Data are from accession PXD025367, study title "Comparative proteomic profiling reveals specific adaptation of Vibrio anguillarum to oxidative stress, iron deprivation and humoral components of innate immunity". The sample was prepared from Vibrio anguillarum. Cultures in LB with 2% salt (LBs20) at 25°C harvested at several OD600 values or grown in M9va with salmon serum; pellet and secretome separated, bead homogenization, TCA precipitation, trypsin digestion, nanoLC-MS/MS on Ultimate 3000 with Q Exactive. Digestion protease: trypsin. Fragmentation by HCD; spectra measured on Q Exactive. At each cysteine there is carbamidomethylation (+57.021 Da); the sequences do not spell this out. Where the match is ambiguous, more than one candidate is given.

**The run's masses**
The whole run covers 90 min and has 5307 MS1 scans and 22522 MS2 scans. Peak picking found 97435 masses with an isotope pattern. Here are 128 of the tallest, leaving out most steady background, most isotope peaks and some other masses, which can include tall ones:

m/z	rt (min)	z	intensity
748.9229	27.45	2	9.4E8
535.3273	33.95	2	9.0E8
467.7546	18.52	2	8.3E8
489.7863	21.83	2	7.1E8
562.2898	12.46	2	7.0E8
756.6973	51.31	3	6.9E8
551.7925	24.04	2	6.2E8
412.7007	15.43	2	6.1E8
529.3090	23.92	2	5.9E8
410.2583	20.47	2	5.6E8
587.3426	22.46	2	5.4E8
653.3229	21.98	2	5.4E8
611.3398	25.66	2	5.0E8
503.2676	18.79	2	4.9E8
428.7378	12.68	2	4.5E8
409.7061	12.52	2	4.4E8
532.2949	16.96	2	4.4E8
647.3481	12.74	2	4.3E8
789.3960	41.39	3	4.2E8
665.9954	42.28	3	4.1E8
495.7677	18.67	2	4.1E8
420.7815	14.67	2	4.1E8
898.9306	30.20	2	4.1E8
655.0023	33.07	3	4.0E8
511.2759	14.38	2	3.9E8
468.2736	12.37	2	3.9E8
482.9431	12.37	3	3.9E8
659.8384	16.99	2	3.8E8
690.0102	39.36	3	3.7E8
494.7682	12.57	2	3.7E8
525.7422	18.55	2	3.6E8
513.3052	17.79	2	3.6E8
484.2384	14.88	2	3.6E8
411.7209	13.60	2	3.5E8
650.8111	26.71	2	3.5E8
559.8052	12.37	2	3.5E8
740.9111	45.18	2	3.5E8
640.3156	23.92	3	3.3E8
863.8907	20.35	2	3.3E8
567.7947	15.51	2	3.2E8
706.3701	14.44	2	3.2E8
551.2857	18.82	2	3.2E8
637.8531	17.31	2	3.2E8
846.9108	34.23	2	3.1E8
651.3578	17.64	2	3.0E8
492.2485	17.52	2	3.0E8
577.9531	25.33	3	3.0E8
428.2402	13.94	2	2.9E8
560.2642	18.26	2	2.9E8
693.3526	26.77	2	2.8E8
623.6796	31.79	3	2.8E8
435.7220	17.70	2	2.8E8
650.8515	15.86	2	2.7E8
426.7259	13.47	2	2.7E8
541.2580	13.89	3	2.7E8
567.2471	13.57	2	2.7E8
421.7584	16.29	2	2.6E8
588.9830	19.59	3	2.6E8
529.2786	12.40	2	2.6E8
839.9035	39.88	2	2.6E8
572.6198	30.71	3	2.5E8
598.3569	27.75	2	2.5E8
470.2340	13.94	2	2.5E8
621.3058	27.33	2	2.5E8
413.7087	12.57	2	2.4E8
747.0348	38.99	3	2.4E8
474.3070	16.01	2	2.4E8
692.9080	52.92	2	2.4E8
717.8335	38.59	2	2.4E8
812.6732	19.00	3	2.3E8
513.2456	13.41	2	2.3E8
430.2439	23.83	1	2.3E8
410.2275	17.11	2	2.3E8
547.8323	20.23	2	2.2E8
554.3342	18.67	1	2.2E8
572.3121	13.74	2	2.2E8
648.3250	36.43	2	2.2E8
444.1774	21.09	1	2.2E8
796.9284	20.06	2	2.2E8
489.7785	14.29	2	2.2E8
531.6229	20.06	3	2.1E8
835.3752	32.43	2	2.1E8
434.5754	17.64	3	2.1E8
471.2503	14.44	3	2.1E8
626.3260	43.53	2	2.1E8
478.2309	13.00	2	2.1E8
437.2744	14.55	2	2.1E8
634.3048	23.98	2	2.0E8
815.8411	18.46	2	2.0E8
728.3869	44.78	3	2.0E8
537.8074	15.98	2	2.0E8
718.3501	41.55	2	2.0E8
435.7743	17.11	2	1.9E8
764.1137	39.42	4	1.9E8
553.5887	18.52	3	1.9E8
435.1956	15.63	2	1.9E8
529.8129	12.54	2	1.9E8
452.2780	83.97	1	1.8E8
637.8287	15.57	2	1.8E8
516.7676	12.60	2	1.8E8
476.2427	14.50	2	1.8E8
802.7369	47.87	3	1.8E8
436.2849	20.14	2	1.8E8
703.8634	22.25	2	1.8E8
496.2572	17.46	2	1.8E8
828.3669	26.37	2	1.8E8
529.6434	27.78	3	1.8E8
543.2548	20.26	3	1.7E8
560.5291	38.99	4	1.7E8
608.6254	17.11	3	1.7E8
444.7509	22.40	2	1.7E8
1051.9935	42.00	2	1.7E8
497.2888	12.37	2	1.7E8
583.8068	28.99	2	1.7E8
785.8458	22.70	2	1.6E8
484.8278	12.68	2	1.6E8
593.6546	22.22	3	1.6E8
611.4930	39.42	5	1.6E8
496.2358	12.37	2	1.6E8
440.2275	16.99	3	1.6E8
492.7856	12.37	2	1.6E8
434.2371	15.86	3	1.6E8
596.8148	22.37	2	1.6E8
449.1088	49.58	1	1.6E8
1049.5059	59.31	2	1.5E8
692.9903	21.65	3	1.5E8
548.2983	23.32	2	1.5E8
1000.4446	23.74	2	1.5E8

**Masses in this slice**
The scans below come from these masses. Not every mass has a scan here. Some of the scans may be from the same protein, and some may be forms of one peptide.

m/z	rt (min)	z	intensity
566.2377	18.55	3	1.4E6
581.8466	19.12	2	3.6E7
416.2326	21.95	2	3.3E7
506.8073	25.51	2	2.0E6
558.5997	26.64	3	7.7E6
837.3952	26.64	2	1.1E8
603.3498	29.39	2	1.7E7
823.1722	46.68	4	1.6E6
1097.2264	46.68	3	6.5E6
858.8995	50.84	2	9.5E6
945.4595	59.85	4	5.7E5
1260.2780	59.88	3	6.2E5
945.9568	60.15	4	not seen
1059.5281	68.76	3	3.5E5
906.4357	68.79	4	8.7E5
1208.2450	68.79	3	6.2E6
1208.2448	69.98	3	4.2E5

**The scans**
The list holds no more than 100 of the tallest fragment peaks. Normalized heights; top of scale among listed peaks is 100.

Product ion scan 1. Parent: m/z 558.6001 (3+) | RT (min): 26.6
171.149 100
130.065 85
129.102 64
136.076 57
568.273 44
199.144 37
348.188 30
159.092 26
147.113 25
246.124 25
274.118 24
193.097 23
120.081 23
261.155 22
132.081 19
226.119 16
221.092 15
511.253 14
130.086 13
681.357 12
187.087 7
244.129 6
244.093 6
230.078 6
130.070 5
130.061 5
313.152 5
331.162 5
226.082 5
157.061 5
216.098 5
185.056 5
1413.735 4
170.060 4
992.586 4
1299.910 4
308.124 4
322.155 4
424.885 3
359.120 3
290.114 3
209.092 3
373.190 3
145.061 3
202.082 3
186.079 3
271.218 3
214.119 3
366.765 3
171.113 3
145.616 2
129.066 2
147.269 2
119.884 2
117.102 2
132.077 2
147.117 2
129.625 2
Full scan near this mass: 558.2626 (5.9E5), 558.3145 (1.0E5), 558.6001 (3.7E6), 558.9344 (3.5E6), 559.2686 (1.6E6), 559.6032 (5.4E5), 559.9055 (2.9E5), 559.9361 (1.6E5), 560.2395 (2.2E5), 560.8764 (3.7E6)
Suggested sequence: VVSWYDNEIGYSNK
Certainty: 99%
Fragment matches: y1-H2O (129.10), y1-NH3 (130.09), imm. Y (136.08), y1 (147.11), imm. W (159.09), internal IG (171.11), a2 (171.15), internal GY-CO (193.10), b2 (199.14), internal SN (202.08), internal NE-CO (216.10), internal GY (221.09), internal NE-H2O (226.08), internal DN (230.08), internal NE (244.09), y2-NH3 (244.13), internal SW-CO (246.12), y2 (261.16), internal SW (274.12), internal GYS-H2O (290.11), internal GYS (308.12), y3-NH3 (331.16), y3 (348.19), internal DNE (359.12), internal VSW (373.19), y4 (511.25), y5 (568.27), y6 (681.36)

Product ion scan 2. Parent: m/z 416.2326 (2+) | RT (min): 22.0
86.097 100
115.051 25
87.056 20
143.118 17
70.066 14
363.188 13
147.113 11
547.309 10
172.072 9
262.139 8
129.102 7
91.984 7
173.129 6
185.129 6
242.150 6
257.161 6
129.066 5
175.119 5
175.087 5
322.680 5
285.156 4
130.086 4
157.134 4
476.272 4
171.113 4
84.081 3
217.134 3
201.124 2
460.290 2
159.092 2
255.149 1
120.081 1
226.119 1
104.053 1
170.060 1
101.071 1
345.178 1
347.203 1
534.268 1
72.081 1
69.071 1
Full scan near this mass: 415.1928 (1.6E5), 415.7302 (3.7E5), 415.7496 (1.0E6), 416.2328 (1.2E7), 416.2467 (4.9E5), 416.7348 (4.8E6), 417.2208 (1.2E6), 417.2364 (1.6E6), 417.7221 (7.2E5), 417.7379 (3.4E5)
Suggested sequence: [+43.0058]-AGIALTDK
Certainty: 85%
Could also be: none of these (prob. 15%)
Fragment matches: imm. K-NH3 (84.08), imm. L/I (86.10), a1 (87.06), b1 (115.05), y1-H2O (129.10), y1-NH3 (130.09), internal GI-CO (143.12), y1 (147.11), internal IA-CO (157.13), internal GI (171.11), b2 (172.07), internal IA (185.13), internal GIA (242.15), a3 (257.16), y2 (262.14), b3 (285.16), y3-H2O (345.18), y3 (363.19), y4 (476.27), y5 (547.31)

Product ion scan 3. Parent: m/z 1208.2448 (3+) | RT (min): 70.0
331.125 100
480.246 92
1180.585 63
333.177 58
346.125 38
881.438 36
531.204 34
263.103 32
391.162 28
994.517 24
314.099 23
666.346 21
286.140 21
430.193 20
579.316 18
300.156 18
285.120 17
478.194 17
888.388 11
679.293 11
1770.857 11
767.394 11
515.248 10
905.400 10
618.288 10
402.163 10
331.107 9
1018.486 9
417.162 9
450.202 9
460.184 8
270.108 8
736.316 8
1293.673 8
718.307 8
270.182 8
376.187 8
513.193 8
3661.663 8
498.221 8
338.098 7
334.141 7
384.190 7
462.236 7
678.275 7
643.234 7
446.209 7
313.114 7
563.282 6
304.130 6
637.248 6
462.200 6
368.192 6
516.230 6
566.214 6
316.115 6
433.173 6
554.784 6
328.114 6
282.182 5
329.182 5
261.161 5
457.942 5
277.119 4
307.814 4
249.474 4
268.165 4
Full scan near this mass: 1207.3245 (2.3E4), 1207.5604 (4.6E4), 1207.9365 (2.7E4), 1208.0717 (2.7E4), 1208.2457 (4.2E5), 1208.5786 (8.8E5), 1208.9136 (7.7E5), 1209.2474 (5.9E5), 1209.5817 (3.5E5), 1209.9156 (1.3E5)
Suggested sequence: ASENEFAGVLGYTEDAVVSQDFIGEINTSVFDAK
Certainty: 90%
Fragment matches: internal FI (261.16), internal DF (263.10), b3-H2O (270.11), internal GVL (270.18), internal EF (277.12), internal DAV (286.14), internal IGE (300.16), internal SEN-H2O (313.11), internal EDA (316.12), internal TED-H2O (328.11), internal INT (329.18), internal SEN (331.13), y3 (333.18), internal FDA (334.14), internal TED (346.13), internal DFI (376.19), internal NEF (391.16), b4 (402.16), internal TEDA (417.16), internal VSQD (430.19), internal NEFA (462.20), y4-H2O (462.24), internal SQDF (478.19), y4 (480.25), b5-H2O (513.19), b5 (531.20), y5 (579.32), y6 (666.35), b6 (678.28), y7 (767.39), y8 (881.44), b9 (905.40), y9 (994.52), b10 (1018.49), y11 (1180.59), y12 (1293.67), y16 (1770.86)

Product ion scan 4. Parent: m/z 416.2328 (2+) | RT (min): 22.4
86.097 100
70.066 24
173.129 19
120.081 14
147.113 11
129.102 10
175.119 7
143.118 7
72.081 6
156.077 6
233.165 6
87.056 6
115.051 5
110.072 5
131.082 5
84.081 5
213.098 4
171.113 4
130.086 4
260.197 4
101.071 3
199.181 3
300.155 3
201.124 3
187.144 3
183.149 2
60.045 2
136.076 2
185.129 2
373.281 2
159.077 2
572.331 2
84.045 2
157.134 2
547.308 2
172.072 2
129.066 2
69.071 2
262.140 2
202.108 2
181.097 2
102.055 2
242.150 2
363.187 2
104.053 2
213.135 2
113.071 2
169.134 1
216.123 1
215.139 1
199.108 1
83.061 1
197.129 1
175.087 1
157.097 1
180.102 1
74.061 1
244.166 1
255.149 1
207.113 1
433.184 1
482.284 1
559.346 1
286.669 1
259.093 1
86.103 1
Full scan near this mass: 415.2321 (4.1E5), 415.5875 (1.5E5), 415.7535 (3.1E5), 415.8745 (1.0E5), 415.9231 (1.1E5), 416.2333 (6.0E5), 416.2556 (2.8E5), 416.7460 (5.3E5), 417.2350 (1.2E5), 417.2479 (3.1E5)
The same precursor as scan 2 and at about the same time. The peaks in common include scan 2's b1, b2, y1, y2, y3 and y5.
Suggested sequence: [+43.0058]-AGIALTDK
Certainty: 70%
Could also be: none of these (prob. 30%)
Fragment matches: imm. T (74.06), imm. K-NH3 (84.08), imm. L/I (86.10), a1 (87.06), b1 (115.05), y1-H2O (129.10), y1-NH3 (130.09), internal GI-CO (143.12), y1 (147.11), internal IA-CO (157.13), internal GI (171.11), b2 (172.07), internal IA (185.13), internal LT-CO (187.14), internal LT-H2O (197.13), internal LT (215.14), internal GIA (242.15), y2 (262.14), y3 (363.19), y5 (547.31)

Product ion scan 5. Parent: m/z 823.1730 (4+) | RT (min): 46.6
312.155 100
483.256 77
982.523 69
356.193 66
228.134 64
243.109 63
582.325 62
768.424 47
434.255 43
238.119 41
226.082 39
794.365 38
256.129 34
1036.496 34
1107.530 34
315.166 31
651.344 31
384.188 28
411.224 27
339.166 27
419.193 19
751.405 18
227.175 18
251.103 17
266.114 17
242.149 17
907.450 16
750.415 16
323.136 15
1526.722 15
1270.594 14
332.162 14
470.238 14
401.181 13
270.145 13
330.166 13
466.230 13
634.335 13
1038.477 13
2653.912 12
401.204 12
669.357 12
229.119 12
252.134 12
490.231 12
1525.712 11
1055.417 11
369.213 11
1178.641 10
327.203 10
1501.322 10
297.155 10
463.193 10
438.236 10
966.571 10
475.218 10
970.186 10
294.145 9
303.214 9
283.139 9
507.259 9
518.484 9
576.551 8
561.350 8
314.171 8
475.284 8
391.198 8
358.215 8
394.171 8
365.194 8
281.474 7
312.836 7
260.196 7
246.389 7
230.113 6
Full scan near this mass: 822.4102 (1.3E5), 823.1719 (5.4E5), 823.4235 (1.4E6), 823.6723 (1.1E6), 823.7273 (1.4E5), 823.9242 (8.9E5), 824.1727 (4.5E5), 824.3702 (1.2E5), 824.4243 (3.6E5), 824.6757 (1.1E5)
Suggested sequence: VPTANVSVVDLTVNLQNPASYAEICAEMKR
Certainty: 99%
Fragment matches: internal PAS-H2O (238.12), internal PTA-H2O (252.13), internal PAS (256.13), internal PTA (270.15), internal NPA (283.14), internal TVN-H2O (297.16), y2 (303.21), internal DLT-H2O (312.16), internal VVD (314.17), internal TVN (315.17), internal VNL (327.20), internal DLT (330.17), internal NLQ (356.19), b4 (369.21), internal PTAN (384.19), internal SVVD (401.20), internal PASY (419.19), y3 (434.26), b5-NH3 (466.23), internal NLQN (470.24), b5 (483.26), internal PASYA (490.23), b6 (582.33), y5 (634.34), b7-H2O (651.34), b7 (669.36), b8-H2O (750.42), b8-NH3 (751.41), b8 (768.42), y6 (794.37), y7 (907.45), b10 (982.52), y8 (1036.50), y9 (1107.53), b12-H2O (1178.64), y10 (1270.59), y13 (1525.71), y13 iso1 (1526.72)

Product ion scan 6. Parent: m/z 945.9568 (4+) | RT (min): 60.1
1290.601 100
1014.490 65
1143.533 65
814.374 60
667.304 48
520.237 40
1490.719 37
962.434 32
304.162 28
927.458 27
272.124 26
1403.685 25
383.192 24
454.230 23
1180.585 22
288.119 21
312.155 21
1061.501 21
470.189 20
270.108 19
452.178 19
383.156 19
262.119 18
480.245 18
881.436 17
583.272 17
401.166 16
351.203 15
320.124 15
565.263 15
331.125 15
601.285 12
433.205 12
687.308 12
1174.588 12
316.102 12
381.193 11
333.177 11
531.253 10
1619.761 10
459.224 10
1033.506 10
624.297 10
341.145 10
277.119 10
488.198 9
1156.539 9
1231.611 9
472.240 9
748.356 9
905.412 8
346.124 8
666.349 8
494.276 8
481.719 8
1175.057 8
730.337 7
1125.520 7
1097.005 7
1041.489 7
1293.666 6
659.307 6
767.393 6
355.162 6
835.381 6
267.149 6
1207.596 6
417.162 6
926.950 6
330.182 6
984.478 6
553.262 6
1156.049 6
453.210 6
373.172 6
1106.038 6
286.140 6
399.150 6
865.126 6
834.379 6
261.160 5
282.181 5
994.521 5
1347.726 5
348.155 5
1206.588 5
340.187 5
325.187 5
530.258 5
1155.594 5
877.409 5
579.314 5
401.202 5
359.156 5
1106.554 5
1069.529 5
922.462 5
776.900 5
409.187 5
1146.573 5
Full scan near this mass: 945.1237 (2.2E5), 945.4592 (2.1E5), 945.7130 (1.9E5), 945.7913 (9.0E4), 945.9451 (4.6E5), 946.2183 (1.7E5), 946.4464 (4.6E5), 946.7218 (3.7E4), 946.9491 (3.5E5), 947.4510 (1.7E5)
Suggested sequence: RASENEFAGVLGYTEDAVVSQ[+0.9840]DFIGEINTSVFDAK as its M+1 isotope
Certainty: 55%
Could also be: RASENEFAGVLGYTEDAVVSQDFIGEINTSVFDAK as its M+2 isotope (prob. 35%)
Fragment matches, taking the likeliest candidate: y3 (333.18), b8++ (453.21), y4 (480.25), b9++ (481.72), b10++ (531.25), y5 (579.31), a6 (659.31), y6 (666.35), b6 (687.31), b14++ (748.36), y7 (767.39), b7 (834.38), b7 iso1 (835.38), y8 (881.44), b8 (905.41), y17-H2O++ (926.95), y17-H2O++ iso1 (927.46), b9 (962.43), y9 (994.52), a10 (1033.51), b10 (1061.50), b11 (1174.59), y11 (1180.59), b12 (1231.61), y12 (1293.67)

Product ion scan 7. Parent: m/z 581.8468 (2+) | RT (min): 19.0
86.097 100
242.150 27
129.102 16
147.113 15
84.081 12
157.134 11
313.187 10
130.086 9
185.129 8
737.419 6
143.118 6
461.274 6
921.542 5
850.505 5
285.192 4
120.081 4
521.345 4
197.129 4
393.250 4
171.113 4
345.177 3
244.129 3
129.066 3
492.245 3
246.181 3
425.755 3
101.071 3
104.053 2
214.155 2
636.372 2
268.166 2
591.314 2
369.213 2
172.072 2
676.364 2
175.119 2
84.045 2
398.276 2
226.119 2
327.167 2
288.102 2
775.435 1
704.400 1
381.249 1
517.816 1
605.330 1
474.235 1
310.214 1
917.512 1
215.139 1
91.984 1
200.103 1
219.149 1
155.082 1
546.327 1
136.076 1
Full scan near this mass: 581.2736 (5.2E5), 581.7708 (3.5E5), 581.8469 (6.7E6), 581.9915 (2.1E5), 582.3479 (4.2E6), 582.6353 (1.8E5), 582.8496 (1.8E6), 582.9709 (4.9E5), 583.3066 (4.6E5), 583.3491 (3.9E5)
Suggested sequence: AGIALTDKFVK
Certainty: 99%
Fragment matches: imm. K-NH3 (84.08), imm. L/I (86.10), a2 (101.07), imm. F (120.08), b2 (129.07), y1-H2O (129.10), y1-NH3 (130.09), internal GI-CO (143.12), y1 (147.11), internal IA-CO (157.13), internal GI (171.11), internal IA (185.13), internal LT-H2O (197.13), a3 (214.16), internal LT (215.14), b3 (242.15), internal DK (244.13), y2 (246.18), a4 (285.19), b4 (313.19), internal TDK-H2O (327.17), internal TDK (345.18), y6++ (369.21), y3 (393.25), y7++ (425.76), y8++ (461.27), internal TDKF (492.25), y9++ (517.82), y4 (521.35), y10++ (546.33), y5 (636.37), y6 (737.42), y7 (850.51), b9 (917.51), y8 (921.54)

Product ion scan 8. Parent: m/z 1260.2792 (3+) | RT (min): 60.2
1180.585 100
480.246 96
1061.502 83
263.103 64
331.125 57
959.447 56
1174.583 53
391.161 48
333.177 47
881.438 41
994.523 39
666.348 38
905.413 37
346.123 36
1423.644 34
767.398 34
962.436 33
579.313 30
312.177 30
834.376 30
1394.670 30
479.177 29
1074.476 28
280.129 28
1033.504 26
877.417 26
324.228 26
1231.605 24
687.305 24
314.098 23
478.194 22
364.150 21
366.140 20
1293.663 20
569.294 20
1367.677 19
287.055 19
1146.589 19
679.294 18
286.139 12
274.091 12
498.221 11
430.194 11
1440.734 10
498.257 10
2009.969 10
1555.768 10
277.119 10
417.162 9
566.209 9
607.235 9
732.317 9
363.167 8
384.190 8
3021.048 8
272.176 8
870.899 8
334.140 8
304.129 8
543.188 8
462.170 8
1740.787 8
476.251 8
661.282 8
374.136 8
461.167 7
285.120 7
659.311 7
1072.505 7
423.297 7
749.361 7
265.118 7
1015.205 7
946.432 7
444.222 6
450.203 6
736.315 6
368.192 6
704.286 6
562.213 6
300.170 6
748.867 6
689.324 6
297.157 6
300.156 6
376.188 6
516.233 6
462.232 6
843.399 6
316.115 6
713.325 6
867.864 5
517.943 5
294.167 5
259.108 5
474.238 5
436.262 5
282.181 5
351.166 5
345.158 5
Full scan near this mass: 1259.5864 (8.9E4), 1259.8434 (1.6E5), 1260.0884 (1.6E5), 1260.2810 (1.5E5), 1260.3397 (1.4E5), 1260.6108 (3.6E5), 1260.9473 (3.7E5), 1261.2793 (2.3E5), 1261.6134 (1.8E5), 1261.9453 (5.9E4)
Relative to scan 3, this peptide measures about 156.10 Da heavier. Recurring here: scan 3's y4, y5, y6, y7, y8, y9, y11 and y12. Moved by the same mass: that scan's b5 to 687.31 (b6 here), b6 to 834.38 (b7 here), b9 to 1061.50 (b10 here), b10 to 1174.58 (b11 here).
Suggested sequence: RASENEFAGVLGYTEDAVVSQDFIGEINTSVFDAK
Certainty: 99%
Fragment matches: internal EF-H2O (259.11), internal DF (263.10), internal YT (265.12), internal EF (277.12), internal DAV (286.14), internal IGE (300.16), internal EDA (316.12), internal SEN (331.13), y3 (333.18), internal FDA (334.14), internal TED (346.12), internal DFI (376.19), internal NEF (391.16), internal TEDA (417.16), internal VSQD (430.19), b4 (444.22), y4-H2O (462.23), internal SQDF (478.19), y4 (480.25), y5 (579.31), a6 (659.31), y6 (666.35), b6 (687.31), b13-NH3++ (689.32), y7 (767.40), b7 (834.38), y16-NH3++ (877.42), y8 (881.44), b8 (905.41), b9 (962.44), y9 (994.52), a10 (1033.50), b10 (1061.50), a11 (1146.59), b11 (1174.58), y11 (1180.59), b12 (1231.61), y12 (1293.66), b13 (1394.67), y13 (1440.73), y14 (1555.77)

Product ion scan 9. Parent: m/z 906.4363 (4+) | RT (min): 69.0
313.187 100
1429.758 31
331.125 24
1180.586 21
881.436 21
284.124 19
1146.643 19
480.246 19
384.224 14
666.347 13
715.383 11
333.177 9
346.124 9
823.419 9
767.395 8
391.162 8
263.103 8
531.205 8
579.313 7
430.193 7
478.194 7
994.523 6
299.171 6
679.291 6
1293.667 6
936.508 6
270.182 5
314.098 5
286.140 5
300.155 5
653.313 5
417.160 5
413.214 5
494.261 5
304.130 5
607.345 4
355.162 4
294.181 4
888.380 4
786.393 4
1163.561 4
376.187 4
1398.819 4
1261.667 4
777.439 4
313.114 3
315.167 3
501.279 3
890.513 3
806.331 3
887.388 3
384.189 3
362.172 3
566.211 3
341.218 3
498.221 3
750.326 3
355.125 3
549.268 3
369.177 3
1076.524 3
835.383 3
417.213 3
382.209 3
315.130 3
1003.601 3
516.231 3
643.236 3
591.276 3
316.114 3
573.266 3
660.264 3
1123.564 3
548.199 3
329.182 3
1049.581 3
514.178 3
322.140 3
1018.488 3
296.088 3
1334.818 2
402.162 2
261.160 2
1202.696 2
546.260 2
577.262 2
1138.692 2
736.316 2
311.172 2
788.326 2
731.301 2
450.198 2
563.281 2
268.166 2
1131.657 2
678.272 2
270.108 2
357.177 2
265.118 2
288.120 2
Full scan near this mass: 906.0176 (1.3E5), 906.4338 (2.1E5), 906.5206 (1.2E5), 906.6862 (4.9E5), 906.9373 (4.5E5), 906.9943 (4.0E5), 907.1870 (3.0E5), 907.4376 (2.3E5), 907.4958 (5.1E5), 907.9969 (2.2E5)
Same neutral mass as scan 3, in a different charge state. The peaks in common include scan 3's y4, y5, y6, y7, y8, y9, y11 and y12.
Suggested sequence: ASENEFAGVLGYTEDAVVSQDFIGEINTSVFDAK
Certainty: 90%
Fragment matches: b3-H2O (270.11), internal GVL (270.18), internal DAV (286.14), b3 (288.12), internal IGE (300.16), internal GYT-H2O (304.13), internal INT-H2O (311.17), internal SEN-H2O (313.11), y3-H2O (315.17), internal EDA (316.11), internal GYT (322.14), internal INT (329.18), internal SEN (331.13), y3 (333.18), internal AGVL (341.22), internal TED (346.12), internal EIN (357.18), internal VFD (362.17), internal DFI (376.19), internal NEF (391.16), b4 (402.16), internal TEDA (417.16), internal VSQD (430.19), internal SQDF (478.19), y4 (480.25), b5-NH3 (514.18), b5 (531.21), y5 (579.31), b6-H2O (660.26), y6 (666.35), b6 (678.27), b7-H2O (731.30), y7 (767.40), b8-H2O (788.33), b8 (806.33), y8 (881.44), b9-H2O (887.39), b9-NH3 (888.38), y9 (994.52), b10 (1018.49), y10 (1123.56), y11-NH3 (1163.56), y11 (1180.59), y12 (1293.67)

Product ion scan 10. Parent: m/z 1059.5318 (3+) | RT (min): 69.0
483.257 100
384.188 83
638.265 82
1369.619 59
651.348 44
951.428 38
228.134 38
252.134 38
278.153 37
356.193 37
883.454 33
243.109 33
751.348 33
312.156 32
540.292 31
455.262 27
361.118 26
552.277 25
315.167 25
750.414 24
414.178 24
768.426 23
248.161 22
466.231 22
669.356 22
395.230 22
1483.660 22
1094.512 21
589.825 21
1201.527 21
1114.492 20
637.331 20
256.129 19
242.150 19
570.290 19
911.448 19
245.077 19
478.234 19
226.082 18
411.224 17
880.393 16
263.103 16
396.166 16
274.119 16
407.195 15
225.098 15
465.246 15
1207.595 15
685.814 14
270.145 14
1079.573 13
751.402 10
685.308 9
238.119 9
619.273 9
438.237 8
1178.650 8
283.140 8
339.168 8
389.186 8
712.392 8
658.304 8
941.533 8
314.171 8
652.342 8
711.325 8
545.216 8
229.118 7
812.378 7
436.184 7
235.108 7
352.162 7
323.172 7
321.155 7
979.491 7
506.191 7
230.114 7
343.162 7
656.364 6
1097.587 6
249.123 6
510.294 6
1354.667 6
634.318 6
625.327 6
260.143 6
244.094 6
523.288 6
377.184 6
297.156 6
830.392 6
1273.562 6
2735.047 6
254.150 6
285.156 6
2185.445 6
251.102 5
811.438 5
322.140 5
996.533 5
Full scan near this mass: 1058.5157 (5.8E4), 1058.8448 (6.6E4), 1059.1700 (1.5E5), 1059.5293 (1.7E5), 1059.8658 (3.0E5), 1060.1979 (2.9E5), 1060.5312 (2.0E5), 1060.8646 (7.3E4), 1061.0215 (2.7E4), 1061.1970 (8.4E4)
Suggested sequence: none found

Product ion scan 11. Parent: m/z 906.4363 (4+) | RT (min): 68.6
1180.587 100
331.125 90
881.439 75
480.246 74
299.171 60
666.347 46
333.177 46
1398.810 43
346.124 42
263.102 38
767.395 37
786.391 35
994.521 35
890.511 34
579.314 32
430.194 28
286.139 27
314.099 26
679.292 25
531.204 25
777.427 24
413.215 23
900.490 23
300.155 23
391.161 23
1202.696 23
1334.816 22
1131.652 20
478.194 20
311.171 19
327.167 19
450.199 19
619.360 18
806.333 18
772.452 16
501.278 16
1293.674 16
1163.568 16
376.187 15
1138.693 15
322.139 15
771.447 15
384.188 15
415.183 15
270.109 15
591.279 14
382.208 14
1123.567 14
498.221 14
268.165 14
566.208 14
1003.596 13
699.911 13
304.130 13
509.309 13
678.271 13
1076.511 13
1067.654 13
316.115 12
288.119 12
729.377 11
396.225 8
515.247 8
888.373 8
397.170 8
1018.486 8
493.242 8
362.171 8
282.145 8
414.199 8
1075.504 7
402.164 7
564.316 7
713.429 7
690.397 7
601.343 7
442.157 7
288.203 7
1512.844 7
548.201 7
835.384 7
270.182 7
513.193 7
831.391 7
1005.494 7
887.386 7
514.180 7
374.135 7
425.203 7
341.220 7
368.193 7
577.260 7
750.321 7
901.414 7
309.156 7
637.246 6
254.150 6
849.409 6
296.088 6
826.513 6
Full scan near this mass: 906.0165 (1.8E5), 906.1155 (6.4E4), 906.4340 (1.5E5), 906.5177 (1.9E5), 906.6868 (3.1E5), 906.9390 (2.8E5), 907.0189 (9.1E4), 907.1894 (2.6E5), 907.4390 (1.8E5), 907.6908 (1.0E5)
Same precursor as scan 9 and at about the same time. Recurring here: that scan's y5, y6, y7, y8, y9, y10, y11 and y12.
Suggested sequence: ASENEFAGVLGYTEDAVVSQDFIGEINTSVFDAK
Certainty: 99%
Fragment matches: b3-H2O (270.11), internal GVL (270.18), internal IGE-H2O (282.15), internal DAV (286.14), b3 (288.12), internal IGE (300.16), internal GYT-H2O (304.13), internal EDA (316.12), internal GYT (322.14), internal SEN (331.13), y3 (333.18), internal AGVL (341.22), internal TED (346.12), internal VFD (362.17), internal DFI (376.19), internal NEF (391.16), b4 (402.16), internal GEIN (414.20), internal EDAV (415.18), internal VSQD (430.19), internal SQDF (478.19), y4 (480.25), b5-H2O (513.19), b5-NH3 (514.18), b5 (531.20), y5 (579.31), y6 (666.35), b6 (678.27), y7 (767.40), b8 (806.33), y8 (881.44), b9-H2O (887.39), b9-NH3 (888.37), y9 (994.52), b10 (1018.49), b11 (1075.50), y10 (1123.57), y11-NH3 (1163.57), y11 (1180.59), y12 (1293.67)

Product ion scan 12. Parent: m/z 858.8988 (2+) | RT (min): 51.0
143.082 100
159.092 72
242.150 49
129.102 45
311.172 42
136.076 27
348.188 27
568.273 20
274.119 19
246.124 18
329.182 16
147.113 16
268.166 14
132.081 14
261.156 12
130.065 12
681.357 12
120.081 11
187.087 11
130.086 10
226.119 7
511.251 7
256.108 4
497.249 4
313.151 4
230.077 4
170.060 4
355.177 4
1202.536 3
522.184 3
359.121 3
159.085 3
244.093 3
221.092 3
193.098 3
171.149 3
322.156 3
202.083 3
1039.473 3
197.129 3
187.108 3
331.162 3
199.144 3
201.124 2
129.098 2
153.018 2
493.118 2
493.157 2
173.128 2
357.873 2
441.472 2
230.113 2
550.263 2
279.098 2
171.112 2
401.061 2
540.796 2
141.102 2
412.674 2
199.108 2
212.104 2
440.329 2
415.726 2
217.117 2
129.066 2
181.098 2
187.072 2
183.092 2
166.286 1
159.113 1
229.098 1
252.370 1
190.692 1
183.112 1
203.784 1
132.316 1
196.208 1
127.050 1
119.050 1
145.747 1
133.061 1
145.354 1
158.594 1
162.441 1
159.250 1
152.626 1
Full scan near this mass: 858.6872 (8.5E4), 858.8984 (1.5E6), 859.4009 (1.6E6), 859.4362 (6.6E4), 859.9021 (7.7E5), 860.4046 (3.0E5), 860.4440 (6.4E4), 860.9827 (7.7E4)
Against scan 1, this peptide measures about 43.00 Da heavier. Shared peaks include that scan's y1, y2, y3, y4, y5 and y6. Moved by the same mass: scan 1's b2 to 242.15.
Suggested sequence: [+43.0058]-VVSWYDNEIGYSNK
Certainty: 90%
Fragment matches: y1-H2O (129.10), y1-NH3 (130.09), imm. Y (136.08), b1 (143.08), y1 (147.11), imm. W (159.09), internal VS-CO (159.11), internal IG (171.11), internal VS (187.11), internal GY-CO (193.10), internal SN (202.08), internal GY (221.09), internal DN (230.08), b2 (242.15), internal NE (244.09), internal SW-CO (246.12), internal SW-H2O (256.11), y2 (261.16), internal SW (274.12), internal YD (279.10), b3-H2O (311.17), b3 (329.18), y3-NH3 (331.16), y3 (348.19), internal DNE (359.12), b4-H2O (497.25), y4 (511.25), internal YDNE (522.18), y5-H2O (550.26), y5 (568.27), y6 (681.36), y9 (1039.47), y10 (1202.54)

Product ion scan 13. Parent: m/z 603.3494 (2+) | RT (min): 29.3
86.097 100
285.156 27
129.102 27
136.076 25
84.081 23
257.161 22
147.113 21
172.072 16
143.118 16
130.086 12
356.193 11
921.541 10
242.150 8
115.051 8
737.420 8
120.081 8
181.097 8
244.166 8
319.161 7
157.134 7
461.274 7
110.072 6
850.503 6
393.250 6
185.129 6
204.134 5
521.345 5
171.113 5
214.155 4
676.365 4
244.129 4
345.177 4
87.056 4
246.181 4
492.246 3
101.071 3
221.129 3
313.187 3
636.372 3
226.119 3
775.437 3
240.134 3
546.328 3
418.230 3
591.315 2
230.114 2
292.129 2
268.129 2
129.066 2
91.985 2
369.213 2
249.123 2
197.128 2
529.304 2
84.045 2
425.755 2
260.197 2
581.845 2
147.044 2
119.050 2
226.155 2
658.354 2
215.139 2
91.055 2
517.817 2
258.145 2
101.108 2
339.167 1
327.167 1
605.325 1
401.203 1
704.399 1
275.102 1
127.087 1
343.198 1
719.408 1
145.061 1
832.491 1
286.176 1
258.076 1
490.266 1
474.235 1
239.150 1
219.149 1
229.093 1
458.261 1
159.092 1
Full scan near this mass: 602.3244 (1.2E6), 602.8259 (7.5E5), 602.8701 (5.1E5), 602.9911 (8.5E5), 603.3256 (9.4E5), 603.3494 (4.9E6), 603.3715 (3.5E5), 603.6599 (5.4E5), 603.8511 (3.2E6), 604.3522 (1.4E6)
Compared with scan 7, the neutral mass is about 43.01 Da heavier. Shared peaks include that scan's y6, y6++, y7, y7++, y8, y8++, y9++ and y10++. Shifted by that mass: scan 7's b2 to 172.07, b3 to 285.16, b4 to 356.19.
Suggested sequence: [+43.0058]-AGIALTDKFVK
Certainty: 85%
Could also be: none of these (prob. 15%)
Fragment matches: imm. K-NH3 (84.08), imm. L/I (86.10), a1 (87.06), imm. K (101.11), b1 (115.05), imm. F (120.08), y1-H2O (129.10), y1-NH3 (130.09), internal GI-CO (143.12), y1 (147.11), internal IA-CO (157.13), internal GI (171.11), b2 (172.07), internal IA (185.13), internal LT-H2O (197.13), internal LT (215.14), internal GIA (242.15), internal DK (244.13), y2 (246.18), a3 (257.16), b3 (285.16), internal ALT (286.18), internal TDK-H2O (327.17), internal TDK (345.18), b4 (356.19), y6++ (369.21), y3 (393.25), internal ALTD (401.20), y7++ (425.76), internal LTDK (458.26), y8++ (461.27), internal DKFV (490.27), internal TDKF (492.25), y9++ (517.82), y4 (521.35), y10++ (546.33), y5 (636.37), y6-H2O (719.41), y6 (737.42), y7-H2O (832.49), y7 (850.50), y8 (921.54)

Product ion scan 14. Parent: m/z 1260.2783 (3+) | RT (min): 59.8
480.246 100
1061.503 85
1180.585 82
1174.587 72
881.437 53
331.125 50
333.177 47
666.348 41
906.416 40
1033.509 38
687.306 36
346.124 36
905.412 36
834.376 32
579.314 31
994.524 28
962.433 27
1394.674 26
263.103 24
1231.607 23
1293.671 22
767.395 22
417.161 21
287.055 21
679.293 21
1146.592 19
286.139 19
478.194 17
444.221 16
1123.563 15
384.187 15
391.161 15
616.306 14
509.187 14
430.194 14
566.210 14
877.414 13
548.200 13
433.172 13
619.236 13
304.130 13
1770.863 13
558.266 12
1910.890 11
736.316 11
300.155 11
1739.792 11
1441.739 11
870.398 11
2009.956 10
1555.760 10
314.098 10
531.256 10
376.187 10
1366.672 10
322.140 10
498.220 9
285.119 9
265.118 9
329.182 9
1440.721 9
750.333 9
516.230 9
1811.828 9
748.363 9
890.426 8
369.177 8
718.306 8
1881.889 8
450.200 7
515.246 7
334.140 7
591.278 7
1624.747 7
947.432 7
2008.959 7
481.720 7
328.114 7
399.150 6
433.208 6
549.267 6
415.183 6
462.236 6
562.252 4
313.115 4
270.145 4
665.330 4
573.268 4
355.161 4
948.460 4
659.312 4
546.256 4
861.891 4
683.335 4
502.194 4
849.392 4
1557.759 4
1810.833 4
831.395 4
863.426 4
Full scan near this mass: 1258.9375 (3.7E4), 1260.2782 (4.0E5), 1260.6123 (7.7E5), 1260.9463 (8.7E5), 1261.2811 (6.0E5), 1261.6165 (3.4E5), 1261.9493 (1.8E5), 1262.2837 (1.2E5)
The same precursor as scan 8 and at about the same time. The peaks in common include scan 8's y5, y6, y7, y8, y9, y11, y12 and y14.
Suggested sequence: RASENEFAGVLGYTEDAVVSQDFIGEINTSVFDAK
Certainty: 99%
Fragment matches: internal DF (263.10), internal YT (265.12), internal DAV (286.14), internal IGE (300.16), internal GYT-H2O (304.13), internal SEN-H2O (313.12), internal GYT (322.14), internal TED-H2O (328.11), internal INT (329.18), internal SEN (331.13), y3 (333.18), internal FDA (334.14), internal TED (346.12), internal DFI (376.19), internal NEF (391.16), internal EDAV (415.18), internal TEDA (417.16), internal VSQD (430.19), internal DFIG (433.21), b4 (444.22), y4-H2O (462.24), internal SQDF (478.19), y4 (480.25), b9++ (481.72), internal YTED (509.19), b10++ (531.26), b5 (558.27), y5 (579.31), b12++ (616.31), a6 (659.31), y6 (666.35), b6 (687.31), b14++ (748.36), y7 (767.40), b7 (834.38), b16-NH3++ (861.89), y8-H2O (863.43), b16++ (870.40), y16-NH3++ (877.41), y8 (881.44), b8 (905.41), b8 iso1 (906.42), b9 (962.43), y9 (994.52), a10 (1033.51), b10 (1061.50), y10 (1123.56), a11 (1146.59), b11 (1174.59), y11 (1180.59), b12 (1231.61), y12 (1293.67), a13 (1366.67), b13 (1394.67), y14 (1555.76), b15 (1624.75), b16 (1739.79), y16 (1770.86), b17 (1810.83), b19 (2008.96), b19 iso1 (2009.96)

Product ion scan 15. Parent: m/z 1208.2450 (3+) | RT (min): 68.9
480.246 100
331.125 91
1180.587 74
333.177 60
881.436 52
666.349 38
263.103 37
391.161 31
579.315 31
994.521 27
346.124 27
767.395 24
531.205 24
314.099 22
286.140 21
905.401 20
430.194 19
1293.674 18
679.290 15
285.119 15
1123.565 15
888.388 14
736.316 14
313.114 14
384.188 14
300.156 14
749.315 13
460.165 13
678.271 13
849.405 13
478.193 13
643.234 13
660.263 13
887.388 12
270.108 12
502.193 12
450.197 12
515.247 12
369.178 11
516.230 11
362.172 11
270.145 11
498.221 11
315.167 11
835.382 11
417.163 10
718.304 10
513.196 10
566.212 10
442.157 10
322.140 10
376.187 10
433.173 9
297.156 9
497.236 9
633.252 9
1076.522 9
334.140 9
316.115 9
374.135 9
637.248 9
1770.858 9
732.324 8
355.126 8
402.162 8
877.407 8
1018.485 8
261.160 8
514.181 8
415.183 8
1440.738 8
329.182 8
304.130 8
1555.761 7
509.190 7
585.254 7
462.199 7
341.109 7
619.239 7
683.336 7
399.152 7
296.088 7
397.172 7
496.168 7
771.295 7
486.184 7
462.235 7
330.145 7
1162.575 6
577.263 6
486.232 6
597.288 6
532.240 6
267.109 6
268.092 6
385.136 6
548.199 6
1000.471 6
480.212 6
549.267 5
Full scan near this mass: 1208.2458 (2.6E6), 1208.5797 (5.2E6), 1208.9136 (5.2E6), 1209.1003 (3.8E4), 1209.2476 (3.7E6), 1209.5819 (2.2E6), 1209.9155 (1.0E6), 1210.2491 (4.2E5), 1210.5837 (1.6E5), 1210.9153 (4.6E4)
Same precursor as scan 3. Shared peaks include that scan's y5, y6, y7, y8, y9, y11, y12 and y16.
Suggested sequence: ASENEFAGVLGYTEDAVVSQDFIGEINTSVFDAK
Certainty: 99%
Fragment matches: internal FI (261.16), internal DF (263.10), b3-H2O (270.11), internal DAV (286.14), internal IGE (300.16), internal GYT-H2O (304.13), internal SEN-H2O (313.11), y3-H2O (315.17), internal EDA (316.12), internal GYT (322.14), internal INT (329.18), internal SEN (331.13), y3 (333.18), internal FDA (334.14), internal TED (346.12), internal VFD (362.17), internal DFI (376.19), b4-NH3 (385.14), internal NEF (391.16), b4 (402.16), internal EDAV (415.18), internal TEDA (417.16), internal VSQD (430.19), internal SENE (460.17), internal NEFA (462.20), y4-H2O (462.24), internal SQDF (478.19), y4 (480.25), internal YTED (509.19), b5-H2O (513.20), b5-NH3 (514.18), b5 (531.21), y5 (579.32), b6-H2O (660.26), y6 (666.35), b6 (678.27), b7 (749.32), y7 (767.40), a9 (877.41), y8 (881.44), b9-H2O (887.39), b9 (905.40), y9 (994.52), b10-H2O (1000.47), b10 (1018.49), y10 (1123.57), y11-H2O (1162.58), y11 (1180.59), y12 (1293.67), y13 (1440.74), y14 (1555.76), y16 (1770.86)

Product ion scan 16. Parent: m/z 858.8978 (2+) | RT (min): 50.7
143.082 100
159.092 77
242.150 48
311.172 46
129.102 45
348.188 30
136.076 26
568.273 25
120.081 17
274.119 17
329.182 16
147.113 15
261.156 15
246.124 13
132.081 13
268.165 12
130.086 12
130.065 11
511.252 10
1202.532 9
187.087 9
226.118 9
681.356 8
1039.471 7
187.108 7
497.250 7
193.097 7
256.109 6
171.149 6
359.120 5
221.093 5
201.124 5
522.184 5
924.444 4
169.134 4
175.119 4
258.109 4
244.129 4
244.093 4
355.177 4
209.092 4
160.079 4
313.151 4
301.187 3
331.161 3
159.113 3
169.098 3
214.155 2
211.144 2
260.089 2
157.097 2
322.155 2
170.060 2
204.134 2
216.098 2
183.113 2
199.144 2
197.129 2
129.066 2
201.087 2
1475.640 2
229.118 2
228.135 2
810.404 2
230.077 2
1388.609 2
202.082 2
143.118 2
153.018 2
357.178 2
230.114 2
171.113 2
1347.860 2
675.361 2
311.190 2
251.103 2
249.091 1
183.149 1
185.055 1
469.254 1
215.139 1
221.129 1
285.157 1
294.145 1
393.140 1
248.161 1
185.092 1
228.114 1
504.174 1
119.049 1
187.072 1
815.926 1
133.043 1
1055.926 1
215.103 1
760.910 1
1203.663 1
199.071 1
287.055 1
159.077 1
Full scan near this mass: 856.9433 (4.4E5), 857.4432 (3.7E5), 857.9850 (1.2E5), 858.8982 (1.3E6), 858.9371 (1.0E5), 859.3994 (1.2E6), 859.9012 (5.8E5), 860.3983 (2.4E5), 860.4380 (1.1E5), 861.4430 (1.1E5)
Same precursor as scan 12 and at about the same time. Recurring here: scan 12's y1, y2, y3, y4, y5, y6, y9 and y10.
Suggested sequence: [+43.0058]-VVSWYDNEIGYSNK
Certainty: 90%
Fragment matches: y1-H2O (129.10), y1-NH3 (130.09), imm. Y (136.08), b1 (143.08), internal IG-CO (143.12), y1 (147.11), imm. W (159.09), internal VS-CO (159.11), internal VS-H2O (169.10), internal IG (171.11), internal VS (187.11), internal GY-CO (193.10), internal SN (202.08), a2 (214.16), internal NE-CO (216.10), internal GY (221.09), internal DN (230.08), b2 (242.15), internal NE (244.09), y2-NH3 (244.13), internal SW-CO (246.12), internal YS (251.10), internal SW-H2O (256.11), y2 (261.16), internal SW (274.12), a3 (301.19), b3-H2O (311.17), b3 (329.18), y3-NH3 (331.16), y3 (348.19), internal NEI (357.18), internal DNE (359.12), internal YDN (393.14), b4-H2O (497.25), y4 (511.25), internal YDNE (522.18), y5 (568.27), y6 (681.36), y7 (810.40), y8 (924.44), y9 (1039.47), y10 (1202.53), y11 (1388.61), y12 (1475.64)

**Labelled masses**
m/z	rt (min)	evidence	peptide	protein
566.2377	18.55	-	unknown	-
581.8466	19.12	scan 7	AGIALTDKFVK	gapA
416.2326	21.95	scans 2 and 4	[+43.0058]-AGIALTDK	gapA
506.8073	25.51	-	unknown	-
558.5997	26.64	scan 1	VVSWYDNEIGYSNK	gapA
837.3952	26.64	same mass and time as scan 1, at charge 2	VVSWYDNEIGYSNK	gapA
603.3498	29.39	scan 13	[+43.0058]-AGIALTDKFVK	gapA
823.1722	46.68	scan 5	VPTANVSVVDLTVNLQNPASYAEICAEMKR	gapA
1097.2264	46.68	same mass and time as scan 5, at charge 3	VPTANVSVVDLTVNLQNPASYAEICAEMKR	gapA
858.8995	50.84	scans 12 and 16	[+43.0058]-VVSWYDNEIGYSNK	gapA
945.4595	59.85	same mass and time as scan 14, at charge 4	RASENEFAGVLGYTEDAVVSQDFIGEINTSVFDAK	gapA
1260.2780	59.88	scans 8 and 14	RASENEFAGVLGYTEDAVVSQDFIGEINTSVFDAK	gapA
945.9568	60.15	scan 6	RASENEFAGVLGYTEDAVVSQ[+0.9840]DFIGEINTSVFDAK as its M+1 isotope (uncertain)	gapA
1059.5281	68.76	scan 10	unknown	-
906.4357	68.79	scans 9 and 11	ASENEFAGVLGYTEDAVVSQDFIGEINTSVFDAK	gapA
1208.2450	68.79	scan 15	ASENEFAGVLGYTEDAVVSQDFIGEINTSVFDAK	gapA
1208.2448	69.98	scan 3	ASENEFAGVLGYTEDAVVSQDFIGEINTSVFDAK	gapA

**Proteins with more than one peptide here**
- Scans 1, 2, 3, 5, 6, 7, 8, 9, 11, 12, 13, 14, 15 and 16: 6 peptides of Glyceraldehyde-3-phosphate dehydrogenase (gapA, G9BXQ4). These scans cover residues 233-321 of its 331 residues. Scan 4 may belong here too.